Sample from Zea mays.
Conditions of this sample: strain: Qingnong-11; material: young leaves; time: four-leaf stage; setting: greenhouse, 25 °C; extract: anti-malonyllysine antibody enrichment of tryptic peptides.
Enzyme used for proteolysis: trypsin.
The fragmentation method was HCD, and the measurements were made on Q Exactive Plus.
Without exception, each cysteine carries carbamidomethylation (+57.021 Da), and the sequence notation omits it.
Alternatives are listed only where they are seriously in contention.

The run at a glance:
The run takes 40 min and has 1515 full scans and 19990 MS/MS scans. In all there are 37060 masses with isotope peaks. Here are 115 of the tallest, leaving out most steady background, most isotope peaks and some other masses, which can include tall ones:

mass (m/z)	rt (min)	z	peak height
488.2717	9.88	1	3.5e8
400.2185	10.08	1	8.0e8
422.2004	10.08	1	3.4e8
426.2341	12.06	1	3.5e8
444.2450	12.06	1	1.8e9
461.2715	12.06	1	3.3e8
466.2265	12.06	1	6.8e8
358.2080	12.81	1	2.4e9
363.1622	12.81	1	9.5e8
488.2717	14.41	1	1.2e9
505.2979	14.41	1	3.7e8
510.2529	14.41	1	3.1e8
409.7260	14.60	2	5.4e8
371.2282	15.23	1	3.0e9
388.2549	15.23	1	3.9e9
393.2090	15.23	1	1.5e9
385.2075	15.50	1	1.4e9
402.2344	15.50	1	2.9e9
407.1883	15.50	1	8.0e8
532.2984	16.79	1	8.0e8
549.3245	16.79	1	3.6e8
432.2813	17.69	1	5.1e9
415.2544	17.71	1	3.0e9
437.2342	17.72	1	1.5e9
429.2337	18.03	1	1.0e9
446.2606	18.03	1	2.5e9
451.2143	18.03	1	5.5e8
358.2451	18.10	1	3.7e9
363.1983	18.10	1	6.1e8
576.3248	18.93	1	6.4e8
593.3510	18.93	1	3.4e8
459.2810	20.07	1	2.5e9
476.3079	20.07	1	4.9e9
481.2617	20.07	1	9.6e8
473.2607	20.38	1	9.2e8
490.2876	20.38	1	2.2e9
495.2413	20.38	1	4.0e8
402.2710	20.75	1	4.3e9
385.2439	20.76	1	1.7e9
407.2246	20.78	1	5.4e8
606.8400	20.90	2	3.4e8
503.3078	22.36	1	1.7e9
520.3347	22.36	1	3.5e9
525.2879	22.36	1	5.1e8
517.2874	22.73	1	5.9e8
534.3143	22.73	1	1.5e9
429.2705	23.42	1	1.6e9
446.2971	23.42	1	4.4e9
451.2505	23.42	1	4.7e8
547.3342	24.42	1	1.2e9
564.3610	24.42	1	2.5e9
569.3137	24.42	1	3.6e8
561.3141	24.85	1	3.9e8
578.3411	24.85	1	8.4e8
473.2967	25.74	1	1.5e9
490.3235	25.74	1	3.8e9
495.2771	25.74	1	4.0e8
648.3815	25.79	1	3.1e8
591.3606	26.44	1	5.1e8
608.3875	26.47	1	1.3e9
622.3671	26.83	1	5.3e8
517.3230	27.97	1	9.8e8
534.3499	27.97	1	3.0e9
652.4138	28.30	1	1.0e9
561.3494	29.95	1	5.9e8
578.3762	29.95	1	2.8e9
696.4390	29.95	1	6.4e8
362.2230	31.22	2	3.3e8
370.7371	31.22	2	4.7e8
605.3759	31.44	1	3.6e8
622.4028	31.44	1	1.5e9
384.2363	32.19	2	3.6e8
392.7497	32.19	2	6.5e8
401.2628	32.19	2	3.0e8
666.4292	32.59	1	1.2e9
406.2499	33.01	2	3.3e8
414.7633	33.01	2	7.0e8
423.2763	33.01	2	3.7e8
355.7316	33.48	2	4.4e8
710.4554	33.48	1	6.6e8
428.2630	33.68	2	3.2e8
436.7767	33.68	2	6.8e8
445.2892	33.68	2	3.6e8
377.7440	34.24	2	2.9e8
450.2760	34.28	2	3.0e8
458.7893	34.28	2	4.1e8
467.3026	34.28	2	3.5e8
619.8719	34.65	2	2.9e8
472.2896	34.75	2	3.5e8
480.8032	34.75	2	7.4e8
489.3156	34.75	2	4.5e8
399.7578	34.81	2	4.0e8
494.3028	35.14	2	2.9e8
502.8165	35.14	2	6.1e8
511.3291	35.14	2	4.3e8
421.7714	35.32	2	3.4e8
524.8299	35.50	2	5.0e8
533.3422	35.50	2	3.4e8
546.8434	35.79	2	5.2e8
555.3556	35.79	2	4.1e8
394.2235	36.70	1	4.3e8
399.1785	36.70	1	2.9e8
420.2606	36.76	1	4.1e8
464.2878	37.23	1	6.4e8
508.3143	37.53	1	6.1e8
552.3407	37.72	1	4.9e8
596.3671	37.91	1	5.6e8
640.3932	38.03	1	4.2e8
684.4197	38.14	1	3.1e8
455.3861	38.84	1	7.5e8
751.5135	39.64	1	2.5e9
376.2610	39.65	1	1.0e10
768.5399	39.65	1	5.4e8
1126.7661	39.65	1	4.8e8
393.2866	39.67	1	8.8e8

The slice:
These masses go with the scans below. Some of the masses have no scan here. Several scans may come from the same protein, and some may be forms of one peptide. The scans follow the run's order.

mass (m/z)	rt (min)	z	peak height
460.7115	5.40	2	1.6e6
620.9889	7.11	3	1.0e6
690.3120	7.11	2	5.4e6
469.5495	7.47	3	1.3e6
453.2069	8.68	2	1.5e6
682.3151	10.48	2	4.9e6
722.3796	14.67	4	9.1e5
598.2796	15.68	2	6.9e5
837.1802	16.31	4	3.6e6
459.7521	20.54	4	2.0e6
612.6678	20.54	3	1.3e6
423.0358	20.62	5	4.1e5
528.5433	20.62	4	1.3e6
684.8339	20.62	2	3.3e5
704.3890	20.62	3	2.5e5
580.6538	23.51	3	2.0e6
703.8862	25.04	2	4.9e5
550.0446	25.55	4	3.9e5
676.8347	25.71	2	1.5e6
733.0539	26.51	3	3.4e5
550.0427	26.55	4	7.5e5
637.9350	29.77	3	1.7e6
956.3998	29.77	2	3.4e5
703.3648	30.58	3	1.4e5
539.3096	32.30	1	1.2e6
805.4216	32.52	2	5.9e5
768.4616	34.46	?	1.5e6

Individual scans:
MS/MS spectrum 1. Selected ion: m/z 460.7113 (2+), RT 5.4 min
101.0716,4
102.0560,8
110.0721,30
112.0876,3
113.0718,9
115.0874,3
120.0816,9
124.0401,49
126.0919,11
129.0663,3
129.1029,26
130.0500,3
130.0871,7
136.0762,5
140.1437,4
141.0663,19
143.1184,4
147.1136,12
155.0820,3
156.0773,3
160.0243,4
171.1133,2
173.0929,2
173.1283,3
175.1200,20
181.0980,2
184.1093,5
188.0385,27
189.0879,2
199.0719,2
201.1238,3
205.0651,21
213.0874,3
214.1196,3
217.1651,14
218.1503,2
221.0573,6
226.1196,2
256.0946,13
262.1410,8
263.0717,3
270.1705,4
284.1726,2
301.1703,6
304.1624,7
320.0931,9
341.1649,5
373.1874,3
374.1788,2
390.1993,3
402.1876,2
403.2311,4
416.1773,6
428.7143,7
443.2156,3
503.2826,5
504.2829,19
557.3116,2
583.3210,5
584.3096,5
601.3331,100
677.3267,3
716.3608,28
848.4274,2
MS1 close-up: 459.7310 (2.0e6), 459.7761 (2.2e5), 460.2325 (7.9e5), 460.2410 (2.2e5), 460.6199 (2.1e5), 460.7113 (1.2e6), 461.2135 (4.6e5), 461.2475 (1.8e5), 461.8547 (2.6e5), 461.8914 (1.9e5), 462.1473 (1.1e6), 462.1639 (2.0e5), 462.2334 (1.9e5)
Annotated peaks: 175.1200 -> y(1), 304.1624 -> y(2), 403.2311 -> y(3), 504.2829 -> y(4), 601.3331 -> y(5), 301.1703 -> y(5)++, 716.3608 -> y(6), 205.0651 -> b(2), 320.0931 -> b(3), 583.3210 -> y(5)-H2O, 584.3096 -> y(5)-NH3, 141.0663 -> b(2)-CH4SO, 256.0946 -> b(3)-CH4SO, 428.7143 -> prec-CH4SO++, 102.0560 -> imm(E), 112.0876 -> imm(R-NH3)
Best hit: GM[+15.9949]DPTVER
Estimated confidence: 0.99
Alternative assignments: none in contention

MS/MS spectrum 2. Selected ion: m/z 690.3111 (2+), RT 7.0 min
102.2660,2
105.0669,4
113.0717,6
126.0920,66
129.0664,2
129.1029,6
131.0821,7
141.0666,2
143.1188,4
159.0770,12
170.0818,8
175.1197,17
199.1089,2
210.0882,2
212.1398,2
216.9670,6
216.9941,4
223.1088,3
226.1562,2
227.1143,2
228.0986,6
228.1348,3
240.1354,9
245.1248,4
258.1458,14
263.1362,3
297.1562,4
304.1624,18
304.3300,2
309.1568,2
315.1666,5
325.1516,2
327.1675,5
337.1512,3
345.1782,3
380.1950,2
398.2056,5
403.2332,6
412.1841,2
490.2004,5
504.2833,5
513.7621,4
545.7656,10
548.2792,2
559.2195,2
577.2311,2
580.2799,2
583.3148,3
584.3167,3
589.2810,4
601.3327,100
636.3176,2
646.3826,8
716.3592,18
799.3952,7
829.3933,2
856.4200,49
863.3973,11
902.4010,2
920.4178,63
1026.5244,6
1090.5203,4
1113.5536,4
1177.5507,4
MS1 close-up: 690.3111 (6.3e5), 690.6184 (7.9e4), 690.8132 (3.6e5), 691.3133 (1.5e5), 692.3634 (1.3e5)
Compared with scan 1, this peptide measures about 459.20 Da heavier. The peaks in common include that scan's y(1), y(2), y(3), y(4), y(5) and y(6).
Annotated peaks: 175.1197 -> y(1), 304.1624 -> y(2), 403.2332 -> y(3), 504.2833 -> y(4), 601.3327 -> y(5), 716.3592 -> y(6), 863.3973 -> y(7), 920.4178 -> y(8), 159.0770 -> b(2), 799.3952 -> y(7)-CH4SO, 856.4200 -> y(8)-CH4SO, 902.4010 -> y(8)-H2O, 141.0666 -> b(2)-H2O, 228.0986 -> b(3)-H2O, 131.0821 -> a(2), 199.1089 -> int. PT
Best hit: ASSK[+86.0004]GM[+15.9949]DPTVER
Estimated confidence: 0.99
Alternative assignments: none in contention

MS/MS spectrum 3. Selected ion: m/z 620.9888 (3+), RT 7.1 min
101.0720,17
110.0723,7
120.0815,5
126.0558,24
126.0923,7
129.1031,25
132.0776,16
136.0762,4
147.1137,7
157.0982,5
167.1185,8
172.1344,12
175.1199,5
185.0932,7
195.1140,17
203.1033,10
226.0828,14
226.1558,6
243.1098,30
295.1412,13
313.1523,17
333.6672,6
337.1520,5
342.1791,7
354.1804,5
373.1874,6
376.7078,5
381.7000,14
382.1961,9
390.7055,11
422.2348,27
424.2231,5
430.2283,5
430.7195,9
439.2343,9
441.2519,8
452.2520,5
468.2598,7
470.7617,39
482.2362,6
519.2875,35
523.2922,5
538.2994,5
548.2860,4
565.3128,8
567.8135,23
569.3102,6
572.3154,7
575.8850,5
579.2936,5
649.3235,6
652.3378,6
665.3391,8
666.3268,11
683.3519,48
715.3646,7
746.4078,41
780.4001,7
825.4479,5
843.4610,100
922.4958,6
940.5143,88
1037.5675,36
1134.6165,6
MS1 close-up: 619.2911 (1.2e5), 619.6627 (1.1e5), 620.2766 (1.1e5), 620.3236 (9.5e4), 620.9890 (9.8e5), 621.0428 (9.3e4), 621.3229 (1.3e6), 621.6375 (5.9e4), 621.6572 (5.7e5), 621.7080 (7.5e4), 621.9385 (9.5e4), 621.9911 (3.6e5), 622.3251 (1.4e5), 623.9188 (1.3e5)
Annotated peaks: 147.1137 -> y(1), 243.1098 -> b(2), 468.2598 -> b(4), 683.3519 -> b(6), 342.1791 -> b(6)++, 780.4001 -> b(7), 390.7055 -> b(7)++, 439.2343 -> b(8)++, 129.1031 -> y(1)-H2O, 226.0828 -> b(2)-NH3, 354.1804 -> b(3)-NH3, 665.3391 -> b(6)-H2O, 666.3268 -> b(6)-NH3, 333.6672 -> b(6)-NH3++, 381.7000 -> b(7)-H2O++, 382.1961 -> b(7)-NH3++, 430.2283 -> b(8)-H2O++, 430.7195 -> b(8)-NH3++, 295.1412 -> int. PSQ-H2O, 313.1523 -> int. PSQ, 441.2519 -> int. QKPS, 101.0720 -> imm(Q)
Best hit: NQKPSQPPPPPSK[+86.0004]ASSK
Estimated confidence: 0.40
Alternative assignments: other, probability 0.60

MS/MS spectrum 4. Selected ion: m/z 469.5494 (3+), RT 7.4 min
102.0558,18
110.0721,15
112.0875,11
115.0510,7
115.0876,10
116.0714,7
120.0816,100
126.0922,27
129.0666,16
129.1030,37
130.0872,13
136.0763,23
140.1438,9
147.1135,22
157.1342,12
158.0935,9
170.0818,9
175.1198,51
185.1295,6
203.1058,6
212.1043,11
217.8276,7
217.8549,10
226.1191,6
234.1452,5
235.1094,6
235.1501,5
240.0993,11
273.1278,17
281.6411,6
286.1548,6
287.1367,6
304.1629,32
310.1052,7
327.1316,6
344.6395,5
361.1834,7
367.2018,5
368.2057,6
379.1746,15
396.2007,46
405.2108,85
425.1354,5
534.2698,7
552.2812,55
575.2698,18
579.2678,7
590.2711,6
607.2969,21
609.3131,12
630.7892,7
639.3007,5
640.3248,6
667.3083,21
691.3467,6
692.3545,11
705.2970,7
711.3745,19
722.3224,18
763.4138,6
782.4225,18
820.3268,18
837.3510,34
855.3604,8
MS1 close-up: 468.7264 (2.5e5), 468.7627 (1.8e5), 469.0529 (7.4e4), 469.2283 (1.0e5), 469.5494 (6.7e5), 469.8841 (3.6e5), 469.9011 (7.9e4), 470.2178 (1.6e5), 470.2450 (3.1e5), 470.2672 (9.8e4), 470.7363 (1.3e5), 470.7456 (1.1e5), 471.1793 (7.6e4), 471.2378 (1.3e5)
Annotated peaks: 175.1198 -> y(1), 304.1629 -> y(2), 405.2108 -> y(3), 552.2812 -> y(4), 667.3083 -> y(5), 575.2698 -> y(9)++, 639.3007 -> y(10)++, 855.3604 -> b(7), 158.0935 -> y(1)-NH3, 286.1548 -> y(2)-H2O, 287.1367 -> y(2)-NH3, 534.2698 -> y(4)-H2O, 630.7892 -> y(10)-NH3++, 240.0993 -> b(2)-H2O, 396.2007 -> b(3)-H2O, 607.2969 -> b(5)-H2O, 722.3224 -> b(6)-H2O, 837.3510 -> b(7)-H2O, 102.0558 -> a(1), 212.1043 -> int. PN, 327.1316 -> int. PND, 368.2057 -> int. RPN, 112.0875 -> imm(R-NH3), 120.0816 -> imm(F)
Best hit: EQRPNDDFTER
Estimated confidence: 0.99
Alternative assignments: none in contention

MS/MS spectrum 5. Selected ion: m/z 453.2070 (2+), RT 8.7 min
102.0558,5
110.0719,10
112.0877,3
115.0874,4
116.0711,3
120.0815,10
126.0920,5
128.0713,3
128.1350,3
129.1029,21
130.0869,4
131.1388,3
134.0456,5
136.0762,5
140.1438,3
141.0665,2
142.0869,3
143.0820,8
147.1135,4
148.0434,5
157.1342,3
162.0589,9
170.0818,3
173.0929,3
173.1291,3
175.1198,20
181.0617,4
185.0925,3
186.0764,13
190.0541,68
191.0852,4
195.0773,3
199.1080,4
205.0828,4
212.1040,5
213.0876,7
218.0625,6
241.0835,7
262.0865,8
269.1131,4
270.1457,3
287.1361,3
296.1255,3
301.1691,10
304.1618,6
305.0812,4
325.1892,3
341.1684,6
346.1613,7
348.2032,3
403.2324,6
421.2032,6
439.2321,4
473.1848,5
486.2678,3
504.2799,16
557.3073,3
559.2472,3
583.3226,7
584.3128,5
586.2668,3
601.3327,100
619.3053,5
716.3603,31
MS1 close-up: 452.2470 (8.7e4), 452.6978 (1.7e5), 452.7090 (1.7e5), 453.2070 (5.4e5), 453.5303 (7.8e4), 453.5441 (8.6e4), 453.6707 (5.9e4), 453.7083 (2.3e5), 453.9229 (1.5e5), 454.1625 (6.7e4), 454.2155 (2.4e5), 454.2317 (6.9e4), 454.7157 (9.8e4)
Against scan 1, this peptide measures about 15.01 Da lighter. The peaks in common include that scan's y(1), y(2), y(3), y(4), y(5), y(5)++ and y(6). Shifted by that mass: scan 1's b(2) to 190.0541 (b(1) here), b(3) to 305.0812 (b(2) here).
Annotated peaks: 175.1198 -> y(1), 304.1618 -> y(2), 403.2324 -> y(3), 504.2799 -> y(4), 601.3327 -> y(5), 301.1691 -> y(5)++, 716.3603 -> y(6), 190.0541 -> b(1), 305.0812 -> b(2), 287.1361 -> y(2)-NH3, 486.2678 -> y(4)-H2O, 583.3226 -> y(5)-H2O, 241.0835 -> b(2)-CH4SO, 162.0589 -> a(1), 421.2032 -> prec-CH4SO++, 185.0925 -> int. DP-CO, 199.1080 -> int. PT, 213.0876 -> int. DP, 102.0558 -> imm(E), 112.0877 -> imm(R-NH3)
Best hit: [+42.0106]-M[+15.9949]DPTVER
Estimated confidence: 0.95
Alternative assignments: none in contention

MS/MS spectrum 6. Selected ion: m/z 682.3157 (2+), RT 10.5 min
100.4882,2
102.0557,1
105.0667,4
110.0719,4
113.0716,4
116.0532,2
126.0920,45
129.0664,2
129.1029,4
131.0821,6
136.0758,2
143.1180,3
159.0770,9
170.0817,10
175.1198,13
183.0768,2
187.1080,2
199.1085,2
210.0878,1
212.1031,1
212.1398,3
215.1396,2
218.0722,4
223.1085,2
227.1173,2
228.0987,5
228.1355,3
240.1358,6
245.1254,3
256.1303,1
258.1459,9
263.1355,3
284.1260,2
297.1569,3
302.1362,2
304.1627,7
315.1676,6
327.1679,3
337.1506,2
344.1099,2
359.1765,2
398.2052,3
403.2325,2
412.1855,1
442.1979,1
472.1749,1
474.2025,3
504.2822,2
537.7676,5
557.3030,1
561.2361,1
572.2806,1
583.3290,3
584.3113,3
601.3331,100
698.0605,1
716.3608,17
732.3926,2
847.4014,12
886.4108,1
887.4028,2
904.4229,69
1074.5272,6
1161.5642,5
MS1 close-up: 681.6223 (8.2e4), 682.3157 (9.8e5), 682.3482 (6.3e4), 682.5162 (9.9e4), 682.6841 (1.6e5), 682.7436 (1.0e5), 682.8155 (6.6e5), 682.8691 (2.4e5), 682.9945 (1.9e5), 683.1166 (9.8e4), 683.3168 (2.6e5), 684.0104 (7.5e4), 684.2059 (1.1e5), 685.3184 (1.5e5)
Compared with scan 2, this peptide measures about 15.99 Da lighter. The peaks in common include scan 2's b(2), y(1), y(2), y(3), y(4), y(5) and y(6). Shifted by that mass: scan 2's y(7) to 847.4014, y(8) to 904.4229.
Annotated peaks: 175.1198 -> y(1), 304.1627 -> y(2), 403.2325 -> y(3), 504.2822 -> y(4), 601.3331 -> y(5), 716.3608 -> y(6), 847.4014 -> y(7), 904.4229 -> y(8), 159.0770 -> b(2), 584.3113 -> y(5)-NH3, 886.4108 -> y(8)-H2O, 887.4028 -> y(8)-NH3, 228.0987 -> b(3)-H2O, 442.1979 -> b(4)-H2O, 131.0821 -> a(2), 199.1085 -> int. PT, 284.1260 -> int. SK[+86.0004]-H2O, 302.1362 -> int. SK[+86.0004], 102.0557 -> imm(E)
Best hit: ASSK[+86.0004]GMDPTVER
Estimated confidence: 0.99
Alternative assignments: none in contention

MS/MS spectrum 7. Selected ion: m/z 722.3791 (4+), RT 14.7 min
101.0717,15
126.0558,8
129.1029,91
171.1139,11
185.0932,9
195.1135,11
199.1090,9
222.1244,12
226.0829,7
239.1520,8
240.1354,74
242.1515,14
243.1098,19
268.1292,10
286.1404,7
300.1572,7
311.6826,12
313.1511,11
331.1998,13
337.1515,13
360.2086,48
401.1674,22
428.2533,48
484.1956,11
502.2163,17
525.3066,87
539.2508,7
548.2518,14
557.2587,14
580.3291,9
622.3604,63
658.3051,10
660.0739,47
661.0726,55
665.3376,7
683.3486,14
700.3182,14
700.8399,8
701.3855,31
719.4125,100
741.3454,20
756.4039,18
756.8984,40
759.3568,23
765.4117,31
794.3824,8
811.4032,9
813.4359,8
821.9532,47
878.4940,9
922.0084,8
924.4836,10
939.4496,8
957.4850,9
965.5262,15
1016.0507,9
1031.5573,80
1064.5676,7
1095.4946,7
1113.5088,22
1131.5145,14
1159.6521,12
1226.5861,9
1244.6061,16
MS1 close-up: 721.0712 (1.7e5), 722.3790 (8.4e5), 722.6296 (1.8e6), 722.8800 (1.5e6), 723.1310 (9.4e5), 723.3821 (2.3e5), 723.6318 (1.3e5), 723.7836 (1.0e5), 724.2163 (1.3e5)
Annotated peaks: 331.1998 -> y(3), 428.2533 -> y(4), 525.3066 -> y(5), 622.3604 -> y(6), 311.6826 -> y(6)++, 719.4125 -> y(7), 360.2086 -> y(7)++, 1031.5573 -> y(10), 1159.6521 -> y(11), 580.3291 -> y(11)++, 701.3855 -> y(13)++, 765.4117 -> y(14)++, 821.9532 -> y(15)++, 878.4940 -> y(16)++, 922.0084 -> y(17)++, 965.5262 -> y(18)++, 1016.0507 -> y(19)++, 1064.5676 -> y(20)++, 658.3051 -> b(6), 759.3568 -> b(7), 1131.5145 -> b(11), 1244.6061 -> b(12), 129.1029 -> y(1)-H2O, 756.4039 -> y(14)-H2O++, 756.8984 -> y(14)-NH3++, 813.4359 -> y(15)-NH3++, 240.1354 -> b(2)-H2O, 741.3454 -> b(7)-H2O, 939.4496 -> b(9)-H2O, 1113.5088 -> b(11)-H2O, 557.2587 -> b(11)-H2O++, 1226.5861 -> b(12)-H2O, 171.1139 -> int. TP-CO, 185.0932 -> int. PS, 195.1135 -> int. PP, 199.1090 -> int. TP, 242.1515 -> int. LQ, 243.1098 -> int. QN, 268.1292 -> int. PST-H2O, 286.1404 -> int. PST, 300.1572 -> int. TPT, 313.1511 -> int. PSQ, 401.1674 -> int. PSTD, 502.2163 -> int. PSTDT, 101.0717 -> imm(Q)
Best hit: EKPSTDTPTSSLLQNQKPSQPPPPPSK
Estimated confidence: 0.99
Alternative assignments: none in contention

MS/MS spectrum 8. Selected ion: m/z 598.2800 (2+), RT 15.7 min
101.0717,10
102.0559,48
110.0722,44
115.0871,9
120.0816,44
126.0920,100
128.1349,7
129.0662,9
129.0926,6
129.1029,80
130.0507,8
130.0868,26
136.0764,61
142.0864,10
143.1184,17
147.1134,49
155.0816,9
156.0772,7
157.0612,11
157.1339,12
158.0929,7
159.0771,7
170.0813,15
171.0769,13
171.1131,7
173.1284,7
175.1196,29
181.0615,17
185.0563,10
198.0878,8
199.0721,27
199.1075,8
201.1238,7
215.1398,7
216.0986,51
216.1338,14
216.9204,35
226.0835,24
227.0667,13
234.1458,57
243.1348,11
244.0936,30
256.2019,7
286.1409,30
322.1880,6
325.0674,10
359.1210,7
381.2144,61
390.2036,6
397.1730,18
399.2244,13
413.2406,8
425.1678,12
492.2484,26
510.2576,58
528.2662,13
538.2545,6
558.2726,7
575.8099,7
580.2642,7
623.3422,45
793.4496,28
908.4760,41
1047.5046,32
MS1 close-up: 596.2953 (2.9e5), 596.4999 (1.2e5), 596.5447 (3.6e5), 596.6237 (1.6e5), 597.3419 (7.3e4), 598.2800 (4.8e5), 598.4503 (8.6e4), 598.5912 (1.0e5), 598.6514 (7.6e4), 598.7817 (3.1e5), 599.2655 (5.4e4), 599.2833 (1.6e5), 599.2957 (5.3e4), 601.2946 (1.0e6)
Annotated peaks: 147.1134 -> y(1), 234.1458 -> y(2), 381.2144 -> y(3), 510.2576 -> y(4), 623.3422 -> y(5), 244.0936 -> b(2), 359.1210 -> b(3), 129.1029 -> y(1)-H2O, 130.0868 -> y(1)-NH3, 216.1338 -> y(2)-H2O, 492.2484 -> y(4)-H2O, 226.0835 -> b(2)-H2O, 227.0667 -> b(2)-NH3, 216.0986 -> a(2), 390.2036 -> int. LEF, 102.0559 -> imm(E), 120.0816 -> imm(F)
Best hit: NEDK[+86.0004]LEFSK
Estimated confidence: 0.98
Alternative assignments: none in contention

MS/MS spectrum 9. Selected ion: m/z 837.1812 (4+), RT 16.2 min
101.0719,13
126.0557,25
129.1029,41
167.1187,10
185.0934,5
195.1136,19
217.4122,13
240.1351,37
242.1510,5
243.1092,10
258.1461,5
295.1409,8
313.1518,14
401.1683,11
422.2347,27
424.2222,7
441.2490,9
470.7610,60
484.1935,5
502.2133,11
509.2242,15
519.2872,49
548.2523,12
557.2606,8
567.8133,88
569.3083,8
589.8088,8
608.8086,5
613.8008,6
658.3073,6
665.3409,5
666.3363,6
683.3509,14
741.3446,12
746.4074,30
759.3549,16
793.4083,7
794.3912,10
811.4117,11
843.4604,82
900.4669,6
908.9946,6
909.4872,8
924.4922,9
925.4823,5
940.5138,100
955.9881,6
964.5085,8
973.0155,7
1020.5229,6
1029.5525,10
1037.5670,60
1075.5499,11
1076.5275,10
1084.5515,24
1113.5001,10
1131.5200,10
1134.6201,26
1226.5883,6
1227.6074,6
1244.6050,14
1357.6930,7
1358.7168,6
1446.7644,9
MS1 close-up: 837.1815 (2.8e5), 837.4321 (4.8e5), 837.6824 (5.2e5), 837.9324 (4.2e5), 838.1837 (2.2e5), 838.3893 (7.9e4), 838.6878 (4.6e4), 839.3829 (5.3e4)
Against scan 7, the neutral mass is about 459.21 Da heavier. Recurring here: that scan's b(6), b(7), b(11) and b(12). Shifted by that mass, divided by the ion's charge: that scan's y(7)++ to 589.8088 (y(11)++ here).
Annotated peaks: 589.8088 -> y(11)++, 258.1461 -> b(2), 658.3073 -> b(6), 759.3549 -> b(7), 1131.5200 -> b(11), 1244.6050 -> b(12), 1357.6930 -> b(13), 1020.5229 -> b(19)++, 1084.5515 -> b(20)++, 129.1029 -> y(1)-H2O, 240.1351 -> b(2)-H2O, 424.2222 -> b(4)-H2O, 741.3446 -> b(7)-H2O, 557.2606 -> b(11)-H2O++, 1226.5883 -> b(12)-H2O, 613.8008 -> b(12)-H2O++, 1075.5499 -> b(20)-H2O++, 101.0719 -> imm(Q), 1227.6074 -> b(12)-H2O 13C, 1358.7168 -> b(13) 13C
Best hit: EKPSTDTPTSSLLQNQKPSQPPPPPSK[+86.0004]ASSK
Estimated confidence: 0.90
Alternative assignments: none in contention

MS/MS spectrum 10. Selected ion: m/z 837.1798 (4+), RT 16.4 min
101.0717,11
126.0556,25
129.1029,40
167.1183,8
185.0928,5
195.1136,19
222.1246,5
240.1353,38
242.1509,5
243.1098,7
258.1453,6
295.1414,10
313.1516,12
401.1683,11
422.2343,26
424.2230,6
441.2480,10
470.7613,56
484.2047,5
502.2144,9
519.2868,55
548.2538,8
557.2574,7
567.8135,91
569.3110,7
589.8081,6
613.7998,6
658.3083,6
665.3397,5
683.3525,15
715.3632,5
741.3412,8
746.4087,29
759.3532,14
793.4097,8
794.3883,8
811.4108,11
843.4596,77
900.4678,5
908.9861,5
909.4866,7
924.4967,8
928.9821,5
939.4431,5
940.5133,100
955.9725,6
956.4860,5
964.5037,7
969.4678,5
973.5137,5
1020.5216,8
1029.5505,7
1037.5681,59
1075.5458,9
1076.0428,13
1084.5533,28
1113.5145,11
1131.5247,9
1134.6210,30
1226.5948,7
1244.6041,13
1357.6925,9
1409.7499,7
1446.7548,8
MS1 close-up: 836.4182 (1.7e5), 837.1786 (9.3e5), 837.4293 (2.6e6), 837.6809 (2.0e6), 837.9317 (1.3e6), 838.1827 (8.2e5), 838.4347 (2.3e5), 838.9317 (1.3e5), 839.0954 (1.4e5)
Same precursor as scan 9 and at about the same time. Recurring here: scan 9's b(6), b(7), b(11), b(12), b(13), b(19)++, b(20)++ and y(11)++.
Annotated peaks: 589.8081 -> y(11)++, 258.1453 -> b(2), 658.3083 -> b(6), 759.3532 -> b(7), 1131.5247 -> b(11), 1244.6041 -> b(12), 1357.6925 -> b(13), 1020.5216 -> b(19)++, 1084.5533 -> b(20)++, 129.1029 -> y(1)-H2O, 240.1353 -> b(2)-H2O, 424.2230 -> b(4)-H2O, 741.3412 -> b(7)-H2O, 939.4431 -> b(9)-H2O, 1113.5145 -> b(11)-H2O, 557.2574 -> b(11)-H2O++, 1226.5948 -> b(12)-H2O, 613.7998 -> b(12)-H2O++, 1075.5458 -> b(20)-H2O++, 1076.0428 -> b(20)-NH3++, 295.1414 -> int. PSQ-H2O, 313.1516 -> int. PSQ, 401.1683 -> int. PSTD, 441.2480 -> int. QKPS, 502.2144 -> int. PSTDT, 101.0717 -> imm(Q)
Best hit: EKPSTDTPTSSLLQNQKPSQPPPPPSK[+86.0004]ASSK
Estimated confidence: 0.90
Alternative assignments: none in contention

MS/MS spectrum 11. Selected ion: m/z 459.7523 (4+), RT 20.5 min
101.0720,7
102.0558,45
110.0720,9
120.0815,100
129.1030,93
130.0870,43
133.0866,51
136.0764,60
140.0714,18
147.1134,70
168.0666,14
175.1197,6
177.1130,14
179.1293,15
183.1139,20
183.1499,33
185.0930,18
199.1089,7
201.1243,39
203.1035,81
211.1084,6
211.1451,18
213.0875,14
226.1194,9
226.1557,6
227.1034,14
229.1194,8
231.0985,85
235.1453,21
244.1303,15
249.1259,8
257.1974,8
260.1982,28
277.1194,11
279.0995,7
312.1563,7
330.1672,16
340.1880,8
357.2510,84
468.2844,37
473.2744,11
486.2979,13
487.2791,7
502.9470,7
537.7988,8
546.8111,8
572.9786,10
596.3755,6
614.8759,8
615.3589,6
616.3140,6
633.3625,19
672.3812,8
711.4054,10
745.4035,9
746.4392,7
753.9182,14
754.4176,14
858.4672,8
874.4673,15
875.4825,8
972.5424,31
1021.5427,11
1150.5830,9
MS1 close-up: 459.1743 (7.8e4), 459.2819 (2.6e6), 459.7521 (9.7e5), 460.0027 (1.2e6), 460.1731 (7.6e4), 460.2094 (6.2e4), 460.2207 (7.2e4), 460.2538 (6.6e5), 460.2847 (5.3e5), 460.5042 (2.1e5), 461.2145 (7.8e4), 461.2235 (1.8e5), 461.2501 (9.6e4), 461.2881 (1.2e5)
Annotated peaks: 147.1134 -> y(1), 260.1982 -> y(2), 357.2510 -> y(3), 179.1293 -> y(3)++, 486.2979 -> y(4), 633.3625 -> y(5), 875.4825 -> y(7), 972.5424 -> y(8), 614.8759 -> y(10)++, 672.3812 -> y(11)++, 753.9182 -> y(12)++, 502.9470 -> y(12)+++, 231.0985 -> b(2), 330.1672 -> b(3), 129.1030 -> y(1)-H2O, 130.0870 -> y(1)-NH3, 468.2844 -> y(4)-H2O, 615.3589 -> y(5)-H2O, 858.4672 -> y(7)-NH3, 745.4035 -> y(12)-NH3++, 213.0875 -> b(2)-H2O, 312.1563 -> b(3)-H2O, 203.1035 -> a(2), 183.1499 -> int. PL-CO, 199.1089 -> int. PE-CO, 201.1243 -> int. EV-CO, 211.1084 -> int. EV-H2O, 211.1451 -> int. PL, 226.1557 -> int. KP, 227.1034 -> int. PE, 229.1194 -> int. EV, 244.1303 -> int. DK, 249.1259 -> int. FE-CO, 257.1974 -> int. KK, 277.1194 -> int. FE, 279.0995 -> int. YD, 340.1880 -> int. PEL, 102.0558 -> imm(E), 120.0815 -> imm(F), 136.0764 -> imm(Y), 754.4176 -> y(12)++ 13C
Best hit: TEVYDKKPELFEPLK
Estimated confidence: 0.99
Alternative assignments: none in contention

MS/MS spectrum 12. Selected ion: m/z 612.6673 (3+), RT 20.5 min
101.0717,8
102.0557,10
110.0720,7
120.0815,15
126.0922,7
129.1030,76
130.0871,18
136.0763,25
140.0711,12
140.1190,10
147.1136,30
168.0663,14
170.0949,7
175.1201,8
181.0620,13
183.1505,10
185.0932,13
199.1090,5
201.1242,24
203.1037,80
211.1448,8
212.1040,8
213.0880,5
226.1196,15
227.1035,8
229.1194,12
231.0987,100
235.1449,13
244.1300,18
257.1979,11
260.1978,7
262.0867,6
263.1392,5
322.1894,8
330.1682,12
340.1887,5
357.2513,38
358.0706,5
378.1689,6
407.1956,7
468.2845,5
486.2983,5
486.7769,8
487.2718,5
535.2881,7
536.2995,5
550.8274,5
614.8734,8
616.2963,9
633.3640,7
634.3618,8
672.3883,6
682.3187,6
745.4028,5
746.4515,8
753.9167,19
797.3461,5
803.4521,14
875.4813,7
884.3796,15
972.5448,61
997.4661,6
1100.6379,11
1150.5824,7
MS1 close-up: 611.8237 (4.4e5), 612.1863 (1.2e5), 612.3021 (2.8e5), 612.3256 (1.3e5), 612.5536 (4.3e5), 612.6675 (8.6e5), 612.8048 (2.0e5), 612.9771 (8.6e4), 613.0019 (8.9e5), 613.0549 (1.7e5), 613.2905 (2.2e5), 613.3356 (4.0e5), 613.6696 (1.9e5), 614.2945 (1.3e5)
Same neutral mass as scan 11, in a different charge state and at about the same time. Recurring here: that scan's y(2), y(3), y(4), y(5), y(8), y(10)++, y(11)++ and y(12)++.
Annotated peaks: 147.1136 -> y(1), 260.1978 -> y(2), 357.2513 -> y(3), 486.2983 -> y(4), 633.3640 -> y(5), 746.4515 -> y(6), 972.5448 -> y(8), 486.7769 -> y(8)++, 1100.6379 -> y(9), 550.8274 -> y(9)++, 614.8734 -> y(10)++, 672.3883 -> y(11)++, 753.9167 -> y(12)++, 803.4521 -> y(13)++, 231.0987 -> b(2), 330.1682 -> b(3), 129.1030 -> y(1)-H2O, 130.0871 -> y(1)-NH3, 468.2845 -> y(4)-H2O, 745.4028 -> y(12)-NH3++, 213.0880 -> b(2)-H2O, 203.1037 -> a(2), 183.1505 -> int. PL-CO, 199.1090 -> int. PE-CO, 201.1242 -> int. EV-CO, 211.1448 -> int. PL, 227.1035 -> int. PE, 229.1194 -> int. EV, 235.1449 -> int. VY-CO, 244.1300 -> int. DK, 257.1979 -> int. KK, 263.1392 -> int. VY, 340.1887 -> int. PEL, 378.1689 -> int. VYD, 407.1956 -> int. YDK, 535.2881 -> int. YDKK, 616.2963 -> int. PELFE, 102.0557 -> imm(E), 120.0815 -> imm(F), 136.0763 -> imm(Y), 487.2718 -> y(8)++ 13C, 536.2995 -> int. YDKK 13C
Best hit: TEVYDKKPELFEPLK
Estimated confidence: 0.99
Alternative assignments: none in contention

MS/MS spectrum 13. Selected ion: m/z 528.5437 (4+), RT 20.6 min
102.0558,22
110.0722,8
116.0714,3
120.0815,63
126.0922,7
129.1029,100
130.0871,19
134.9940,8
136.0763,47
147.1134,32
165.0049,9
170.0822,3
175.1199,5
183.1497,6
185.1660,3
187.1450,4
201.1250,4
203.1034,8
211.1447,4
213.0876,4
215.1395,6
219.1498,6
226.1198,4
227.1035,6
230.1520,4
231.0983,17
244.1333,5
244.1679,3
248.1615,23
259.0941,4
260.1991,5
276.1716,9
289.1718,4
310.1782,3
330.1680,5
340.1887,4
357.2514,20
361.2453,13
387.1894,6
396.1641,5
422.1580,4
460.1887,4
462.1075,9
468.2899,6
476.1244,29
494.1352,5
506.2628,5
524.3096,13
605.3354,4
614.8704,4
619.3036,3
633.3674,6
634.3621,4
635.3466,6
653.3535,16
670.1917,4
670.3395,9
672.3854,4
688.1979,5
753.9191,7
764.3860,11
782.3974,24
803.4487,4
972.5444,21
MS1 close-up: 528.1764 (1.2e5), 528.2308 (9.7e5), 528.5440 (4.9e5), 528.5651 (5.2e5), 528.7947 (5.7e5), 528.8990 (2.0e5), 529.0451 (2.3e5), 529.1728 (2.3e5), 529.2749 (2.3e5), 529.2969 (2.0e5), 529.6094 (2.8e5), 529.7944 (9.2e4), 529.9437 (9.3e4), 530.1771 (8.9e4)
Relative to scan 11, the neutral mass is about 275.17 Da heavier. Recurring here: that scan's y(1), y(2), y(3), y(5), y(8), y(10)++, y(11)++ and y(12)++. Shifted by that mass: scan 11's b(2) to 506.2628 (b(4) here), b(3) to 605.3354 (b(5) here).
Annotated peaks: 147.1134 -> y(1), 260.1991 -> y(2), 357.2514 -> y(3), 633.3674 -> y(5), 972.5444 -> y(8), 614.8704 -> y(10)++, 672.3854 -> y(11)++, 753.9191 -> y(12)++, 803.4487 -> y(13)++, 276.1716 -> b(2), 506.2628 -> b(4), 605.3354 -> b(5), 129.1029 -> y(1)-H2O, 130.0871 -> y(1)-NH3, 468.2899 -> y(4)-H2O, 330.1680 -> int. TEV, 340.1887 -> int. PEL, 102.0558 -> imm(E), 120.0815 -> imm(F), 136.0763 -> imm(Y), 634.3621 -> y(5) 13C
Best hit: FKTEVYDKKPELFEPLK
Estimated confidence: 0.99
Alternative assignments: none in contention

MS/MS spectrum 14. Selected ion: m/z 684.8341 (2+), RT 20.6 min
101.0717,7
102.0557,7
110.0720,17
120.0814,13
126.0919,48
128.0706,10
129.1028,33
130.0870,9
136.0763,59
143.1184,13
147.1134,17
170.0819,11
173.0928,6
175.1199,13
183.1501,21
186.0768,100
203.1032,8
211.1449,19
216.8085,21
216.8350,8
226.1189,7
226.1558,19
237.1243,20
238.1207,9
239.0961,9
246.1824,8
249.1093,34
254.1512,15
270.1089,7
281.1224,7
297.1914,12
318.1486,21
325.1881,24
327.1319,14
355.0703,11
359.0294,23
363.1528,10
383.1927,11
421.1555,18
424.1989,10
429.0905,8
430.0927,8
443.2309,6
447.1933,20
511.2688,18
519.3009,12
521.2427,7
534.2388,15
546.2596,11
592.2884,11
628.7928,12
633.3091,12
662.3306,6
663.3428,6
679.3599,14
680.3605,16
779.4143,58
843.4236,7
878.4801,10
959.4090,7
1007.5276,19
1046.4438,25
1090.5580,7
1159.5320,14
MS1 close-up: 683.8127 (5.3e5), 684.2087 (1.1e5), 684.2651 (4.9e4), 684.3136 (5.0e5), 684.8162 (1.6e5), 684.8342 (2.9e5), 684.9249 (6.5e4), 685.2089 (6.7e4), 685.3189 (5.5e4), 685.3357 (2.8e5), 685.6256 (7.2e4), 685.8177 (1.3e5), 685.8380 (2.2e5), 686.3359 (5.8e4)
Annotated peaks: 147.1134 -> y(1), 246.1824 -> y(2), 519.3009 -> y(4), 779.4143 -> y(6), 878.4801 -> y(7), 1007.5276 -> y(8), 129.1028 -> y(1)-H2O, 130.0870 -> y(1)-NH3, 1090.5580 -> y(9)-CH4SO, 102.0557 -> imm(E), 136.0763 -> imm(Y)
Best hit: K[+86.0004]M[+15.9949]EVPYCIVK
Estimated confidence: 0.99
Alternative assignments: none in contention

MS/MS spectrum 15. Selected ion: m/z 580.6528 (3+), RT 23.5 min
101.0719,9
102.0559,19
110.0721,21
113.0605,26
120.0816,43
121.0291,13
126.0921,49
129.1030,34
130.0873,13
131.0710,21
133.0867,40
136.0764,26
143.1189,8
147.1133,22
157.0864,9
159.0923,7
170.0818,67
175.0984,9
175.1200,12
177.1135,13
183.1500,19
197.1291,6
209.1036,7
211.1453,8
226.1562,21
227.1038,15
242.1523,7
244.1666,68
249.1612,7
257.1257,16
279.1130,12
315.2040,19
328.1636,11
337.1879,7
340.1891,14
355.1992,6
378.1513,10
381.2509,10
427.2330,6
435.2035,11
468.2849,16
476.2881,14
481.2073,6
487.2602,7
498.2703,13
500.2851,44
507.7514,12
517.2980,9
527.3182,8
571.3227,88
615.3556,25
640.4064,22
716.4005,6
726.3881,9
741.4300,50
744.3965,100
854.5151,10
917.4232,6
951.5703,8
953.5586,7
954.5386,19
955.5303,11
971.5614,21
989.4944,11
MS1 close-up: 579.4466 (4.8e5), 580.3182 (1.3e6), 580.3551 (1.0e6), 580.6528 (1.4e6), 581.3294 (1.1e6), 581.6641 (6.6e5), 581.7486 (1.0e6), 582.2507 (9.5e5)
Annotated peaks: 147.1133 -> y(1), 244.1666 -> y(2), 315.2040 -> y(3), 500.2851 -> y(5), 571.3227 -> y(6), 226.1562 -> b(2), 355.1992 -> b(3), 468.2849 -> b(4), 615.3556 -> b(5), 744.3965 -> b(6), 954.5386 -> b(8), 129.1030 -> y(1)-H2O, 130.0873 -> y(1)-NH3, 337.1879 -> b(3)-H2O, 726.3881 -> b(6)-H2O, 716.4005 -> a(6), 183.1500 -> int. PL-CO, 211.1453 -> int. PL, 227.1038 -> int. PE, 257.1257 -> int. AGQ, 328.1636 -> int. AGQA, 340.1891 -> int. PEL, 487.2602 -> int. PELF, 101.0719 -> imm(Q), 102.0559 -> imm(E), 120.0816 -> imm(F), 955.5303 -> b(8) 13C
Best hit: KPELFEPLK[+86.0004]AGQAPK picked at isotope +1
Estimated confidence: 0.90
Alternative assignments: none in contention

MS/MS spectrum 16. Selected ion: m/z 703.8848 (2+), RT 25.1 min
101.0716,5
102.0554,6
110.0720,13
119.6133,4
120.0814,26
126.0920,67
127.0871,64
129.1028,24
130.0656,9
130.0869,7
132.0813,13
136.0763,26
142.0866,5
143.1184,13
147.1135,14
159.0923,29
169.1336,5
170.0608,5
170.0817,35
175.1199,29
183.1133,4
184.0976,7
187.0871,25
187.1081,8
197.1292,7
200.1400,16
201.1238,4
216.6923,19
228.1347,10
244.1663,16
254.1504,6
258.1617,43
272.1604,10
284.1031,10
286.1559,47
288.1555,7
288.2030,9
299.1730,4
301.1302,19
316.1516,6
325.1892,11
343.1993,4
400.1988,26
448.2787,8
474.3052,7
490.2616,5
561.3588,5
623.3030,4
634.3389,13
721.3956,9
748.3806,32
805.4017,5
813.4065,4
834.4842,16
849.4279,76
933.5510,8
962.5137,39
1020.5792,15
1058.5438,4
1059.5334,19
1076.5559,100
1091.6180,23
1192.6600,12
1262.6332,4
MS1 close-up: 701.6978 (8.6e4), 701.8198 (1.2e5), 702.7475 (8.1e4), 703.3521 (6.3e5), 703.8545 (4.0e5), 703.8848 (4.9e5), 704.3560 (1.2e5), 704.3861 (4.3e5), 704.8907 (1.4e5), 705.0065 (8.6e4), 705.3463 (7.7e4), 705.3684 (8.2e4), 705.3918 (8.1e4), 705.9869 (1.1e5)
Annotated peaks: 147.1135 -> y(1), 448.2787 -> y(4), 561.3588 -> y(5), 721.3956 -> y(6), 834.4842 -> y(7), 933.5510 -> y(8), 1020.5792 -> y(9), 1091.6180 -> y(10), 1192.6600 -> y(11), 316.1516 -> b(2), 129.1028 -> y(1)-H2O, 130.0869 -> y(1)-NH3, 187.1081 -> a(1), 288.1555 -> a(2)
Best hit: K[+86.0004]TASVLCLTTVK
Estimated confidence: 0.90
Alternative assignments: none in contention

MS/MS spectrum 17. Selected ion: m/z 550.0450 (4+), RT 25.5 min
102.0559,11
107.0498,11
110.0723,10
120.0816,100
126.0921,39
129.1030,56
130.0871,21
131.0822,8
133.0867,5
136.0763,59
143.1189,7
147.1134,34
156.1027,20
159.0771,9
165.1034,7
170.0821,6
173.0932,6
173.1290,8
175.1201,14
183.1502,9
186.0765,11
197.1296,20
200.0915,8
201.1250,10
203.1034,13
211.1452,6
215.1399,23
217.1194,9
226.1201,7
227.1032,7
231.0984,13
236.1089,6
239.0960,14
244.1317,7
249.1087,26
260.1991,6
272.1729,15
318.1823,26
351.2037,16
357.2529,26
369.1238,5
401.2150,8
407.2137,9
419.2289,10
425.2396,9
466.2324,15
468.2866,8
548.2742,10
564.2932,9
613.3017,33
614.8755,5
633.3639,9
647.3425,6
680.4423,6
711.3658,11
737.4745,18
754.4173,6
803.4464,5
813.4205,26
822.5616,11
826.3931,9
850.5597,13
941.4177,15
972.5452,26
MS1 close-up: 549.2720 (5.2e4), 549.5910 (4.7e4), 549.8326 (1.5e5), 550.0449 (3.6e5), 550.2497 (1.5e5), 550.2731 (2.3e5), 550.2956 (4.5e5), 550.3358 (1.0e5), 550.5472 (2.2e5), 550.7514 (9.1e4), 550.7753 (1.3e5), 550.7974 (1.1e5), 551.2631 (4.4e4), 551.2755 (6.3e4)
Against scan 13, this peptide measures about 86.01 Da heavier. Recurring here: scan 13's y(1), y(2), y(3), y(5), y(8), y(10)++ and y(13)++.
Annotated peaks: 147.1134 -> y(1), 260.1991 -> y(2), 357.2529 -> y(3), 633.3639 -> y(5), 972.5452 -> y(8), 614.8755 -> y(10)++, 803.4464 -> y(13)++, 613.3017 -> b(9)++, 129.1030 -> y(1)-H2O, 130.0871 -> y(1)-NH3, 468.2866 -> y(4)-H2O, 102.0559 -> imm(E), 120.0816 -> imm(F), 136.0763 -> imm(Y)
Best hit: FK[+86.0004]TEVYDKKPELFEPLK
Estimated confidence: 0.80
Alternative assignments: other, probability 0.20

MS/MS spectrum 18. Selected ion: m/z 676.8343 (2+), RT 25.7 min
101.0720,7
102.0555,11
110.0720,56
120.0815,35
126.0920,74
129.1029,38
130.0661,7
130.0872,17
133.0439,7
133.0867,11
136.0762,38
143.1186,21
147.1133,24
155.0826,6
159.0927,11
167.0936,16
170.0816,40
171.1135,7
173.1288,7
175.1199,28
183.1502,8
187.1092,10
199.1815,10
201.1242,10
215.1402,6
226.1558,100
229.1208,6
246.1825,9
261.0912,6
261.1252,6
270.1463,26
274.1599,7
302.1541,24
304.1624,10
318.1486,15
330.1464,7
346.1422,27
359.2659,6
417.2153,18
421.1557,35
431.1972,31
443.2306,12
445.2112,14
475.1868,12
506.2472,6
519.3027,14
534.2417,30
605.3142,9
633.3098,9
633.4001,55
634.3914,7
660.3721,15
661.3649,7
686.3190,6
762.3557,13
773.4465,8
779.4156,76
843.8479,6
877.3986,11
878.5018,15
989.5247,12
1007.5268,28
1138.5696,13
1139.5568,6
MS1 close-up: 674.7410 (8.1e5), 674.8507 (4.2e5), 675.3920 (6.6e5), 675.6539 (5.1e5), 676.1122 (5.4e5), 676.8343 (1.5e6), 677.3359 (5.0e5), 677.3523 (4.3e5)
Against scan 14, this peptide measures about 16.00 Da lighter. Recurring here: that scan's y(1), y(2), y(4), y(6) and y(8).
Annotated peaks: 147.1133 -> y(1), 246.1825 -> y(2), 359.2659 -> y(3), 519.3027 -> y(4), 779.4156 -> y(6), 1007.5268 -> y(8), 1138.5696 -> y(9), 346.1422 -> b(2), 475.1868 -> b(3), 129.1029 -> y(1)-H2O, 130.0872 -> y(1)-NH3, 989.5247 -> y(8)-H2O, 187.1092 -> a(1), 318.1486 -> a(2), 421.1557 -> int. PYC, 534.2417 -> int. PYCI, 633.3098 -> int. PYCIV, 102.0555 -> imm(E), 133.0439 -> imm(C(cam)), 136.0762 -> imm(Y), 1139.5568 -> y(9) 13C
Best hit: K[+86.0004]MEVPYCIVK
Estimated confidence: 0.99
Alternative assignments: none in contention

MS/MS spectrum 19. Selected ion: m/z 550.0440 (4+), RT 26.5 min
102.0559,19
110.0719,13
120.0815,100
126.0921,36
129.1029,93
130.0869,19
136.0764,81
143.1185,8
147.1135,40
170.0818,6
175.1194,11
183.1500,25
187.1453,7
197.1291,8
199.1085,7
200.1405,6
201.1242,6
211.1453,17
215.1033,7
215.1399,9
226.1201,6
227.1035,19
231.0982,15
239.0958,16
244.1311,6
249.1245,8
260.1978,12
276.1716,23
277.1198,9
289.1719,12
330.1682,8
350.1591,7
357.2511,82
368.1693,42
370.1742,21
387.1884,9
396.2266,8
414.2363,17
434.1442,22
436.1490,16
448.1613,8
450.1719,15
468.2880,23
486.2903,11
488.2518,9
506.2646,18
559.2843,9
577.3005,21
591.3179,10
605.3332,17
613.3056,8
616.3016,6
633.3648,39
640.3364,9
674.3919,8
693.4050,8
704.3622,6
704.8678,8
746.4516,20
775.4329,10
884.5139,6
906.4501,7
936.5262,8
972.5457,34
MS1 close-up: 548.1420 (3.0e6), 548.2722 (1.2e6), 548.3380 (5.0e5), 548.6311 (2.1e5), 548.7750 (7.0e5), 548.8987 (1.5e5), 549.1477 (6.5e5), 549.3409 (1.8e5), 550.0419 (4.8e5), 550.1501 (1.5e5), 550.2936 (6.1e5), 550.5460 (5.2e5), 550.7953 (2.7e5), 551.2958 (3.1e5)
Compared with scan 13, this peptide measures about 86.00 Da heavier. Recurring here: that scan's b(2), b(4), b(5), y(1), y(2), y(3), y(5) and y(8).
Annotated peaks: 147.1135 -> y(1), 260.1978 -> y(2), 357.2511 -> y(3), 486.2903 -> y(4), 633.3648 -> y(5), 746.4516 -> y(6), 972.5457 -> y(8), 276.1716 -> b(2), 506.2646 -> b(4), 605.3332 -> b(5), 613.3056 -> b(9)++, 129.1029 -> y(1)-H2O, 130.0869 -> y(1)-NH3, 468.2880 -> y(4)-H2O, 488.2518 -> b(4)-H2O, 183.1500 -> int. PL-CO, 199.1085 -> int. PE-CO, 211.1453 -> int. PL, 227.1035 -> int. PE, 231.0982 -> int. TE, 244.1311 -> int. DK, 249.1245 -> int. FE-CO, 277.1198 -> int. FE, 330.1682 -> int. TEV, 616.3016 -> int. PELFE, 102.0559 -> imm(E), 120.0815 -> imm(F), 136.0764 -> imm(Y)
Best hit: FKTEVYDKK[+86.0004]PELFEPLK
Estimated confidence: 0.55
Alternative assignments: FKTEVYDK[+86.0004]KPELFEPLK, probability 0.45

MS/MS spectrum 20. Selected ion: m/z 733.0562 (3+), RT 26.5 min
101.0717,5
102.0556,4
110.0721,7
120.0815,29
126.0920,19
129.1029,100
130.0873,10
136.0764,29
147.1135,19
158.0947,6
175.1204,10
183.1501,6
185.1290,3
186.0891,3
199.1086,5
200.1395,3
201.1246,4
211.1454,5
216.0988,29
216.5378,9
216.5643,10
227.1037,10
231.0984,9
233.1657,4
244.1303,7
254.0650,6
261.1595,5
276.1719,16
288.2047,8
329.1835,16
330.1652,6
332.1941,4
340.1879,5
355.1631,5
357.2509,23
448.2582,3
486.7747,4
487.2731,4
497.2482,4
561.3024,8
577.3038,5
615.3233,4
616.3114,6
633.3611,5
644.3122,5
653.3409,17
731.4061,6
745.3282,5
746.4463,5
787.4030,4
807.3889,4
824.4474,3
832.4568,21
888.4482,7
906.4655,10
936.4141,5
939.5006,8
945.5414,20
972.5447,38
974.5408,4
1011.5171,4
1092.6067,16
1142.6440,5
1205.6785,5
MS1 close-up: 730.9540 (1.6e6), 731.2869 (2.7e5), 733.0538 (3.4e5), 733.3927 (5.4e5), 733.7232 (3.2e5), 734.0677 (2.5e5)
Against scan 13, this peptide measures about 86.00 Da heavier. The peaks in common include that scan's b(2), y(1), y(3), y(5) and y(8).
Annotated peaks: 147.1135 -> y(1), 357.2509 -> y(3), 633.3611 -> y(5), 746.4463 -> y(6), 972.5447 -> y(8), 486.7747 -> y(8)++, 276.1719 -> b(2), 1011.5171 -> b(8), 129.1029 -> y(1)-H2O, 130.0873 -> y(1)-NH3, 330.1652 -> int. TEV, 340.1879 -> int. PEL, 102.0556 -> imm(E), 120.0815 -> imm(F), 136.0764 -> imm(Y), 487.2731 -> y(8)++ 13C
Best hit: FKTEVYDKK[+86.0004]PELFEPLK
Estimated confidence: 0.70
Alternative assignments: FKTEVYDK[+86.0004]KPELFEPLK, probability 0.15

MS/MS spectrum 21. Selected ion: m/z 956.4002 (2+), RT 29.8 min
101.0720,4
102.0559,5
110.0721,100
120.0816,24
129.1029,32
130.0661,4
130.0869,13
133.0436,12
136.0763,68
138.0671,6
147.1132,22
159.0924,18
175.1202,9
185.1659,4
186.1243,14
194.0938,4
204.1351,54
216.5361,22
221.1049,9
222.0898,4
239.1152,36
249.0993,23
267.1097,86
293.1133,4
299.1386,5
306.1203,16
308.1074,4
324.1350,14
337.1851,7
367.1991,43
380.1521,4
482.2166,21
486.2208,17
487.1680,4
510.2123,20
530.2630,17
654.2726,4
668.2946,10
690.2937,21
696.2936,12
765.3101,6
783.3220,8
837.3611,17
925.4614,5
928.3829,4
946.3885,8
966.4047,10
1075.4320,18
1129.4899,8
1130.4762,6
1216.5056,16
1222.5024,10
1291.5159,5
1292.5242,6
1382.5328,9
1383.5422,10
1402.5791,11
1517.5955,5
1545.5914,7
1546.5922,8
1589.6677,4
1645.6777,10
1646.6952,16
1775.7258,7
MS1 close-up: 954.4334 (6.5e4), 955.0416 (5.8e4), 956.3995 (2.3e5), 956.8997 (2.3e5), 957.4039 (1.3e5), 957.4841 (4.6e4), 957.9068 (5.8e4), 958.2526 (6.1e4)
Annotated peaks: 147.1132 -> y(1), 204.1351 -> y(2), 367.1991 -> y(3), 530.2630 -> y(4), 690.2937 -> y(5), 837.3611 -> y(6), 966.4047 -> y(7), 1216.5056 -> y(9), 1402.5791 -> y(10), 1645.6777 -> y(12), 267.1097 -> b(2), 324.1350 -> b(3), 510.2123 -> b(4), 696.2936 -> b(5), 783.3220 -> b(6), 946.3885 -> b(7), 1075.4320 -> b(8), 1222.5024 -> b(9), 1382.5328 -> b(10), 1545.5914 -> b(11), 129.1029 -> y(1)-H2O, 130.0869 -> y(1)-NH3, 186.1243 -> y(2)-H2O, 249.0993 -> b(2)-H2O, 306.1203 -> b(3)-H2O, 765.3101 -> b(6)-H2O, 928.3829 -> b(7)-H2O, 239.1152 -> a(2), 482.2166 -> a(4), 668.2946 -> a(5), 1517.5955 -> a(11), 293.1133 -> int. YE, 308.1074 -> int. FC, 380.1521 -> int. SYE, 487.1680 -> int. CYY, 102.0559 -> imm(E), 110.0721 -> imm(H), 120.0816 -> imm(F), 133.0436 -> imm(C(cam)), 136.0763 -> imm(Y), 159.0924 -> imm(W), 1383.5422 -> b(10) 13C, 1546.5922 -> b(11) 13C, 1646.6952 -> y(12) 13C
Best hit: HEGWWSYEFCYYGK
Estimated confidence: 0.99
Alternative assignments: none in contention

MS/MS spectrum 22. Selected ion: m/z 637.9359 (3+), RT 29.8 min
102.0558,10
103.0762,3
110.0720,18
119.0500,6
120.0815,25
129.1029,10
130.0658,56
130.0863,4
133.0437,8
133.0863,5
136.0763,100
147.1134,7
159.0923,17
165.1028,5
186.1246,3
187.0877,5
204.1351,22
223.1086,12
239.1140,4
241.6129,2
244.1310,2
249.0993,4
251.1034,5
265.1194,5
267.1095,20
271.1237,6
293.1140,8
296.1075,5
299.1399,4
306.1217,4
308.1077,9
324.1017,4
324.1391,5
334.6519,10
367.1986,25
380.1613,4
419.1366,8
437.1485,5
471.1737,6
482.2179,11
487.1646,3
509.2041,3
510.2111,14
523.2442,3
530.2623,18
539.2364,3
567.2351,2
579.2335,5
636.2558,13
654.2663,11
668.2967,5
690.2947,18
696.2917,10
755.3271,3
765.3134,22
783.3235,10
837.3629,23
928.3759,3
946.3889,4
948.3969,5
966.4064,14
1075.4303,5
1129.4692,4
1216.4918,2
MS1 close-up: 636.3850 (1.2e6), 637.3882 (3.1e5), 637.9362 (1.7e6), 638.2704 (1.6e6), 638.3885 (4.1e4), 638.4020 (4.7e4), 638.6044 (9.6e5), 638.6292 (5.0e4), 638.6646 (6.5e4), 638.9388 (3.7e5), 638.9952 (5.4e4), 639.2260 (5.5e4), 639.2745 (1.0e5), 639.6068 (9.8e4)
The same neutral mass as scan 21, at another charge and at about the same time. Recurring here: that scan's y(1), y(2), y(3), y(4), y(5), y(6), y(7) and y(9).
Annotated peaks: 147.1134 -> y(1), 204.1351 -> y(2), 367.1986 -> y(3), 530.2623 -> y(4), 690.2947 -> y(5), 837.3629 -> y(6), 966.4064 -> y(7), 1129.4692 -> y(8), 1216.4918 -> y(9), 267.1095 -> b(2), 510.2111 -> b(4), 696.2917 -> b(5), 783.3235 -> b(6), 946.3889 -> b(7), 1075.4303 -> b(8), 129.1029 -> y(1)-H2O, 130.0863 -> y(1)-NH3, 186.1246 -> y(2)-H2O, 948.3969 -> y(7)-H2O, 249.0993 -> b(2)-H2O, 306.1217 -> b(3)-H2O, 765.3134 -> b(6)-H2O, 928.3759 -> b(7)-H2O, 239.1140 -> a(2), 482.2179 -> a(4), 668.2967 -> a(5), 755.3271 -> a(6), 223.1086 -> int. SY-CO, 251.1034 -> int. SY, 265.1194 -> int. YE-CO, 293.1140 -> int. YE, 296.1075 -> int. CY-CO, 308.1077 -> int. FC, 324.1017 -> int. CY, 419.1366 -> int. EFC-H2O, 437.1485 -> int. EFC, 471.1737 -> int. FCY, 487.1646 -> int. CYY, 102.0558 -> imm(E), 110.0720 -> imm(H), 120.0815 -> imm(F), 133.0437 -> imm(C(cam)), 136.0763 -> imm(Y), 159.0923 -> imm(W)
Best hit: HEGWWSYEFCYYGK
Estimated confidence: 0.99
Alternative assignments: none in contention

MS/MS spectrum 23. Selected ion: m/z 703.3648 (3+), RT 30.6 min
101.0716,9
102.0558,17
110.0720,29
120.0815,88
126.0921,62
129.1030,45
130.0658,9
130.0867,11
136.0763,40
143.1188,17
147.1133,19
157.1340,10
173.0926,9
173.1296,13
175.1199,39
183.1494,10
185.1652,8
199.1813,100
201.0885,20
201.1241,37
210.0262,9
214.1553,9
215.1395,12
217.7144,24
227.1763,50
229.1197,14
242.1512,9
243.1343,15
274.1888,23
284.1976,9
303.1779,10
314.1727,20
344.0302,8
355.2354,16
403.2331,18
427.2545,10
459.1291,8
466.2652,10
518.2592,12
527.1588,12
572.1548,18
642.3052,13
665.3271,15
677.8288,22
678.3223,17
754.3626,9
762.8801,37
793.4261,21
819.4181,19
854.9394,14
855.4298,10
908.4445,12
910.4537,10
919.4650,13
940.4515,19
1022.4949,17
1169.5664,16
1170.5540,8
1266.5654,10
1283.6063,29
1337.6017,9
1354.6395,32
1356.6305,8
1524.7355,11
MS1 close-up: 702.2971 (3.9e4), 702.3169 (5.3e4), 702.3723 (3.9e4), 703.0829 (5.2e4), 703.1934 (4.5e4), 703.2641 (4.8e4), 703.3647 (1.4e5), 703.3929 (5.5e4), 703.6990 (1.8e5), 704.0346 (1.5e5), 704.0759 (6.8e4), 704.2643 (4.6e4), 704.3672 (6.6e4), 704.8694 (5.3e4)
Annotated peaks: 175.1199 -> y(1), 274.1888 -> y(2), 403.2331 -> y(3), 518.2592 -> y(4), 665.3271 -> y(5), 793.4261 -> y(6), 908.4445 -> y(7), 1022.4949 -> y(8), 1169.5664 -> y(9), 1283.6063 -> y(10), 642.3052 -> y(10)++, 1354.6395 -> y(11), 677.8288 -> y(11)++, 227.1763 -> b(2), 427.2545 -> b(4), 1266.5654 -> y(10)-NH3, 1337.6017 -> y(11)-NH3, 199.1813 -> a(2), 173.0926 -> int. EA-CO, 201.0885 -> int. EA, 201.1241 -> int. EV-CO, 215.1395 -> int. LE-CO, 229.1197 -> int. EV, 243.1343 -> int. LE, 314.1727 -> int. LEA, 102.0558 -> imm(E), 120.0815 -> imm(F), 678.3223 -> y(11)++ 13C, 1170.5540 -> y(9) 13C
Best hit: ILEAIK[+86.0004]ANFNDKFDEVR
Estimated confidence: 0.99
Alternative assignments: none in contention

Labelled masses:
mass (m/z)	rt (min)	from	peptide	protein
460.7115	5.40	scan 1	GM[+15.9949]DPTVER	carbonic anhydrase (A0A8J8Y8T1)
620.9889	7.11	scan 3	NQKPSQPPPPPSK[+86.0004]ASSK (only a guess)	carbonic anhydrase (A0A8J8Y8T1), if the peptide is right
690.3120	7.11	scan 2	ASSK[+86.0004]GM[+15.9949]DPTVER	carbonic anhydrase (A0A8J8Y8T1)
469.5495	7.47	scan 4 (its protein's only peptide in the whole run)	EQRPNDDFTER	Small ribosomal subunit protein uS5c (C0PEC4) (rests on one peptide)
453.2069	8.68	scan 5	[+42.0106]-M[+15.9949]DPTVER	carbonic anhydrase (A0A8J8Y8T1)
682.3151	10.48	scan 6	ASSK[+86.0004]GMDPTVER	carbonic anhydrase (A0A8J8Y8T1)
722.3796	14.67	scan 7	EKPSTDTPTSSLLQNQKPSQPPPPPSK	carbonic anhydrase (A0A8J8Y8T1)
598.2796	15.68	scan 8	NEDK[+86.0004]LEFSK	60S ribosomal protein L7a (A0A3L6G1Y2)
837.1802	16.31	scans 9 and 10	EKPSTDTPTSSLLQNQKPSQPPPPPSK[+86.0004]ASSK	carbonic anhydrase (A0A8J8Y8T1)
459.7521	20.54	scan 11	TEVYDKKPELFEPLK	carbonic anhydrase (A0A8J8Y8T1)
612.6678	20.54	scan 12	TEVYDKKPELFEPLK	carbonic anhydrase (A0A8J8Y8T1)
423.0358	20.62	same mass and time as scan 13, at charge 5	FKTEVYDKKPELFEPLK	carbonic anhydrase (A0A8J8Y8T1)
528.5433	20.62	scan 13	FKTEVYDKKPELFEPLK	carbonic anhydrase (A0A8J8Y8T1)
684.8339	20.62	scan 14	K[+86.0004]M[+15.9949]EVPYCIVK	60S ribosomal protein L7a (A0A3L6G1Y2)
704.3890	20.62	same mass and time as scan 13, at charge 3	FKTEVYDKKPELFEPLK	carbonic anhydrase (A0A8J8Y8T1)
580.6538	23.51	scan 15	KPELFEPLK[+86.0004]AGQAPK picked at isotope +1	a variant or close relative of carbonic anhydrase (A0A8J8Y8T1)
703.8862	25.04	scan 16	K[+86.0004]TASVLCLTTVK	60S ribosomal protein L7a (A0A3L6G1Y2)
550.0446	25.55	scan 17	FK[+86.0004]TEVYDKKPELFEPLK (uncertain)	carbonic anhydrase (A0A8J8Y8T1), if the peptide is right
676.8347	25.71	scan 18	K[+86.0004]MEVPYCIVK	60S ribosomal protein L7a (A0A3L6G1Y2)
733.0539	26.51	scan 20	FKTEVYDKK[+86.0004]PELFEPLK (site uncertain)	carbonic anhydrase (A0A8J8Y8T1)
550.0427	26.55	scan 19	FKTEVYDKK[+86.0004]PELFEPLK (site uncertain)	carbonic anhydrase (A0A8J8Y8T1)
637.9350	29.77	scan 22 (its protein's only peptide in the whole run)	HEGWWSYEFCYYGK	Protein OS-9 homolog (B6TGZ7) (rests on one peptide)
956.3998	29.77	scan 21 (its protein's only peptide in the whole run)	HEGWWSYEFCYYGK	Protein OS-9 homolog (B6TGZ7) (rests on one peptide)
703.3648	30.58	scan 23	ILEAIK[+86.0004]ANFNDKFDEVR	60S ribosomal protein L7a (A0A3L6G1Y2)
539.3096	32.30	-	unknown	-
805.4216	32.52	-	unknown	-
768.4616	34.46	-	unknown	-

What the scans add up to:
- Scans 1, 2, 5, 6, 7, 9, 10, 11, 12, 13, 15, 19 and 20: 8 peptides of carbonic anhydrase (CAHC_0, A0A8J8Y8T1) or of its close relatives. Scans 3 and 17 may belong here too.
- Scans 8, 14, 16, 18 and 23: 4 peptides of 60S ribosomal protein L7a (Zm00014a_026173, A0A3L6G1Y2). These scans cover residues 201-210 and 222-259 of its 291 residues.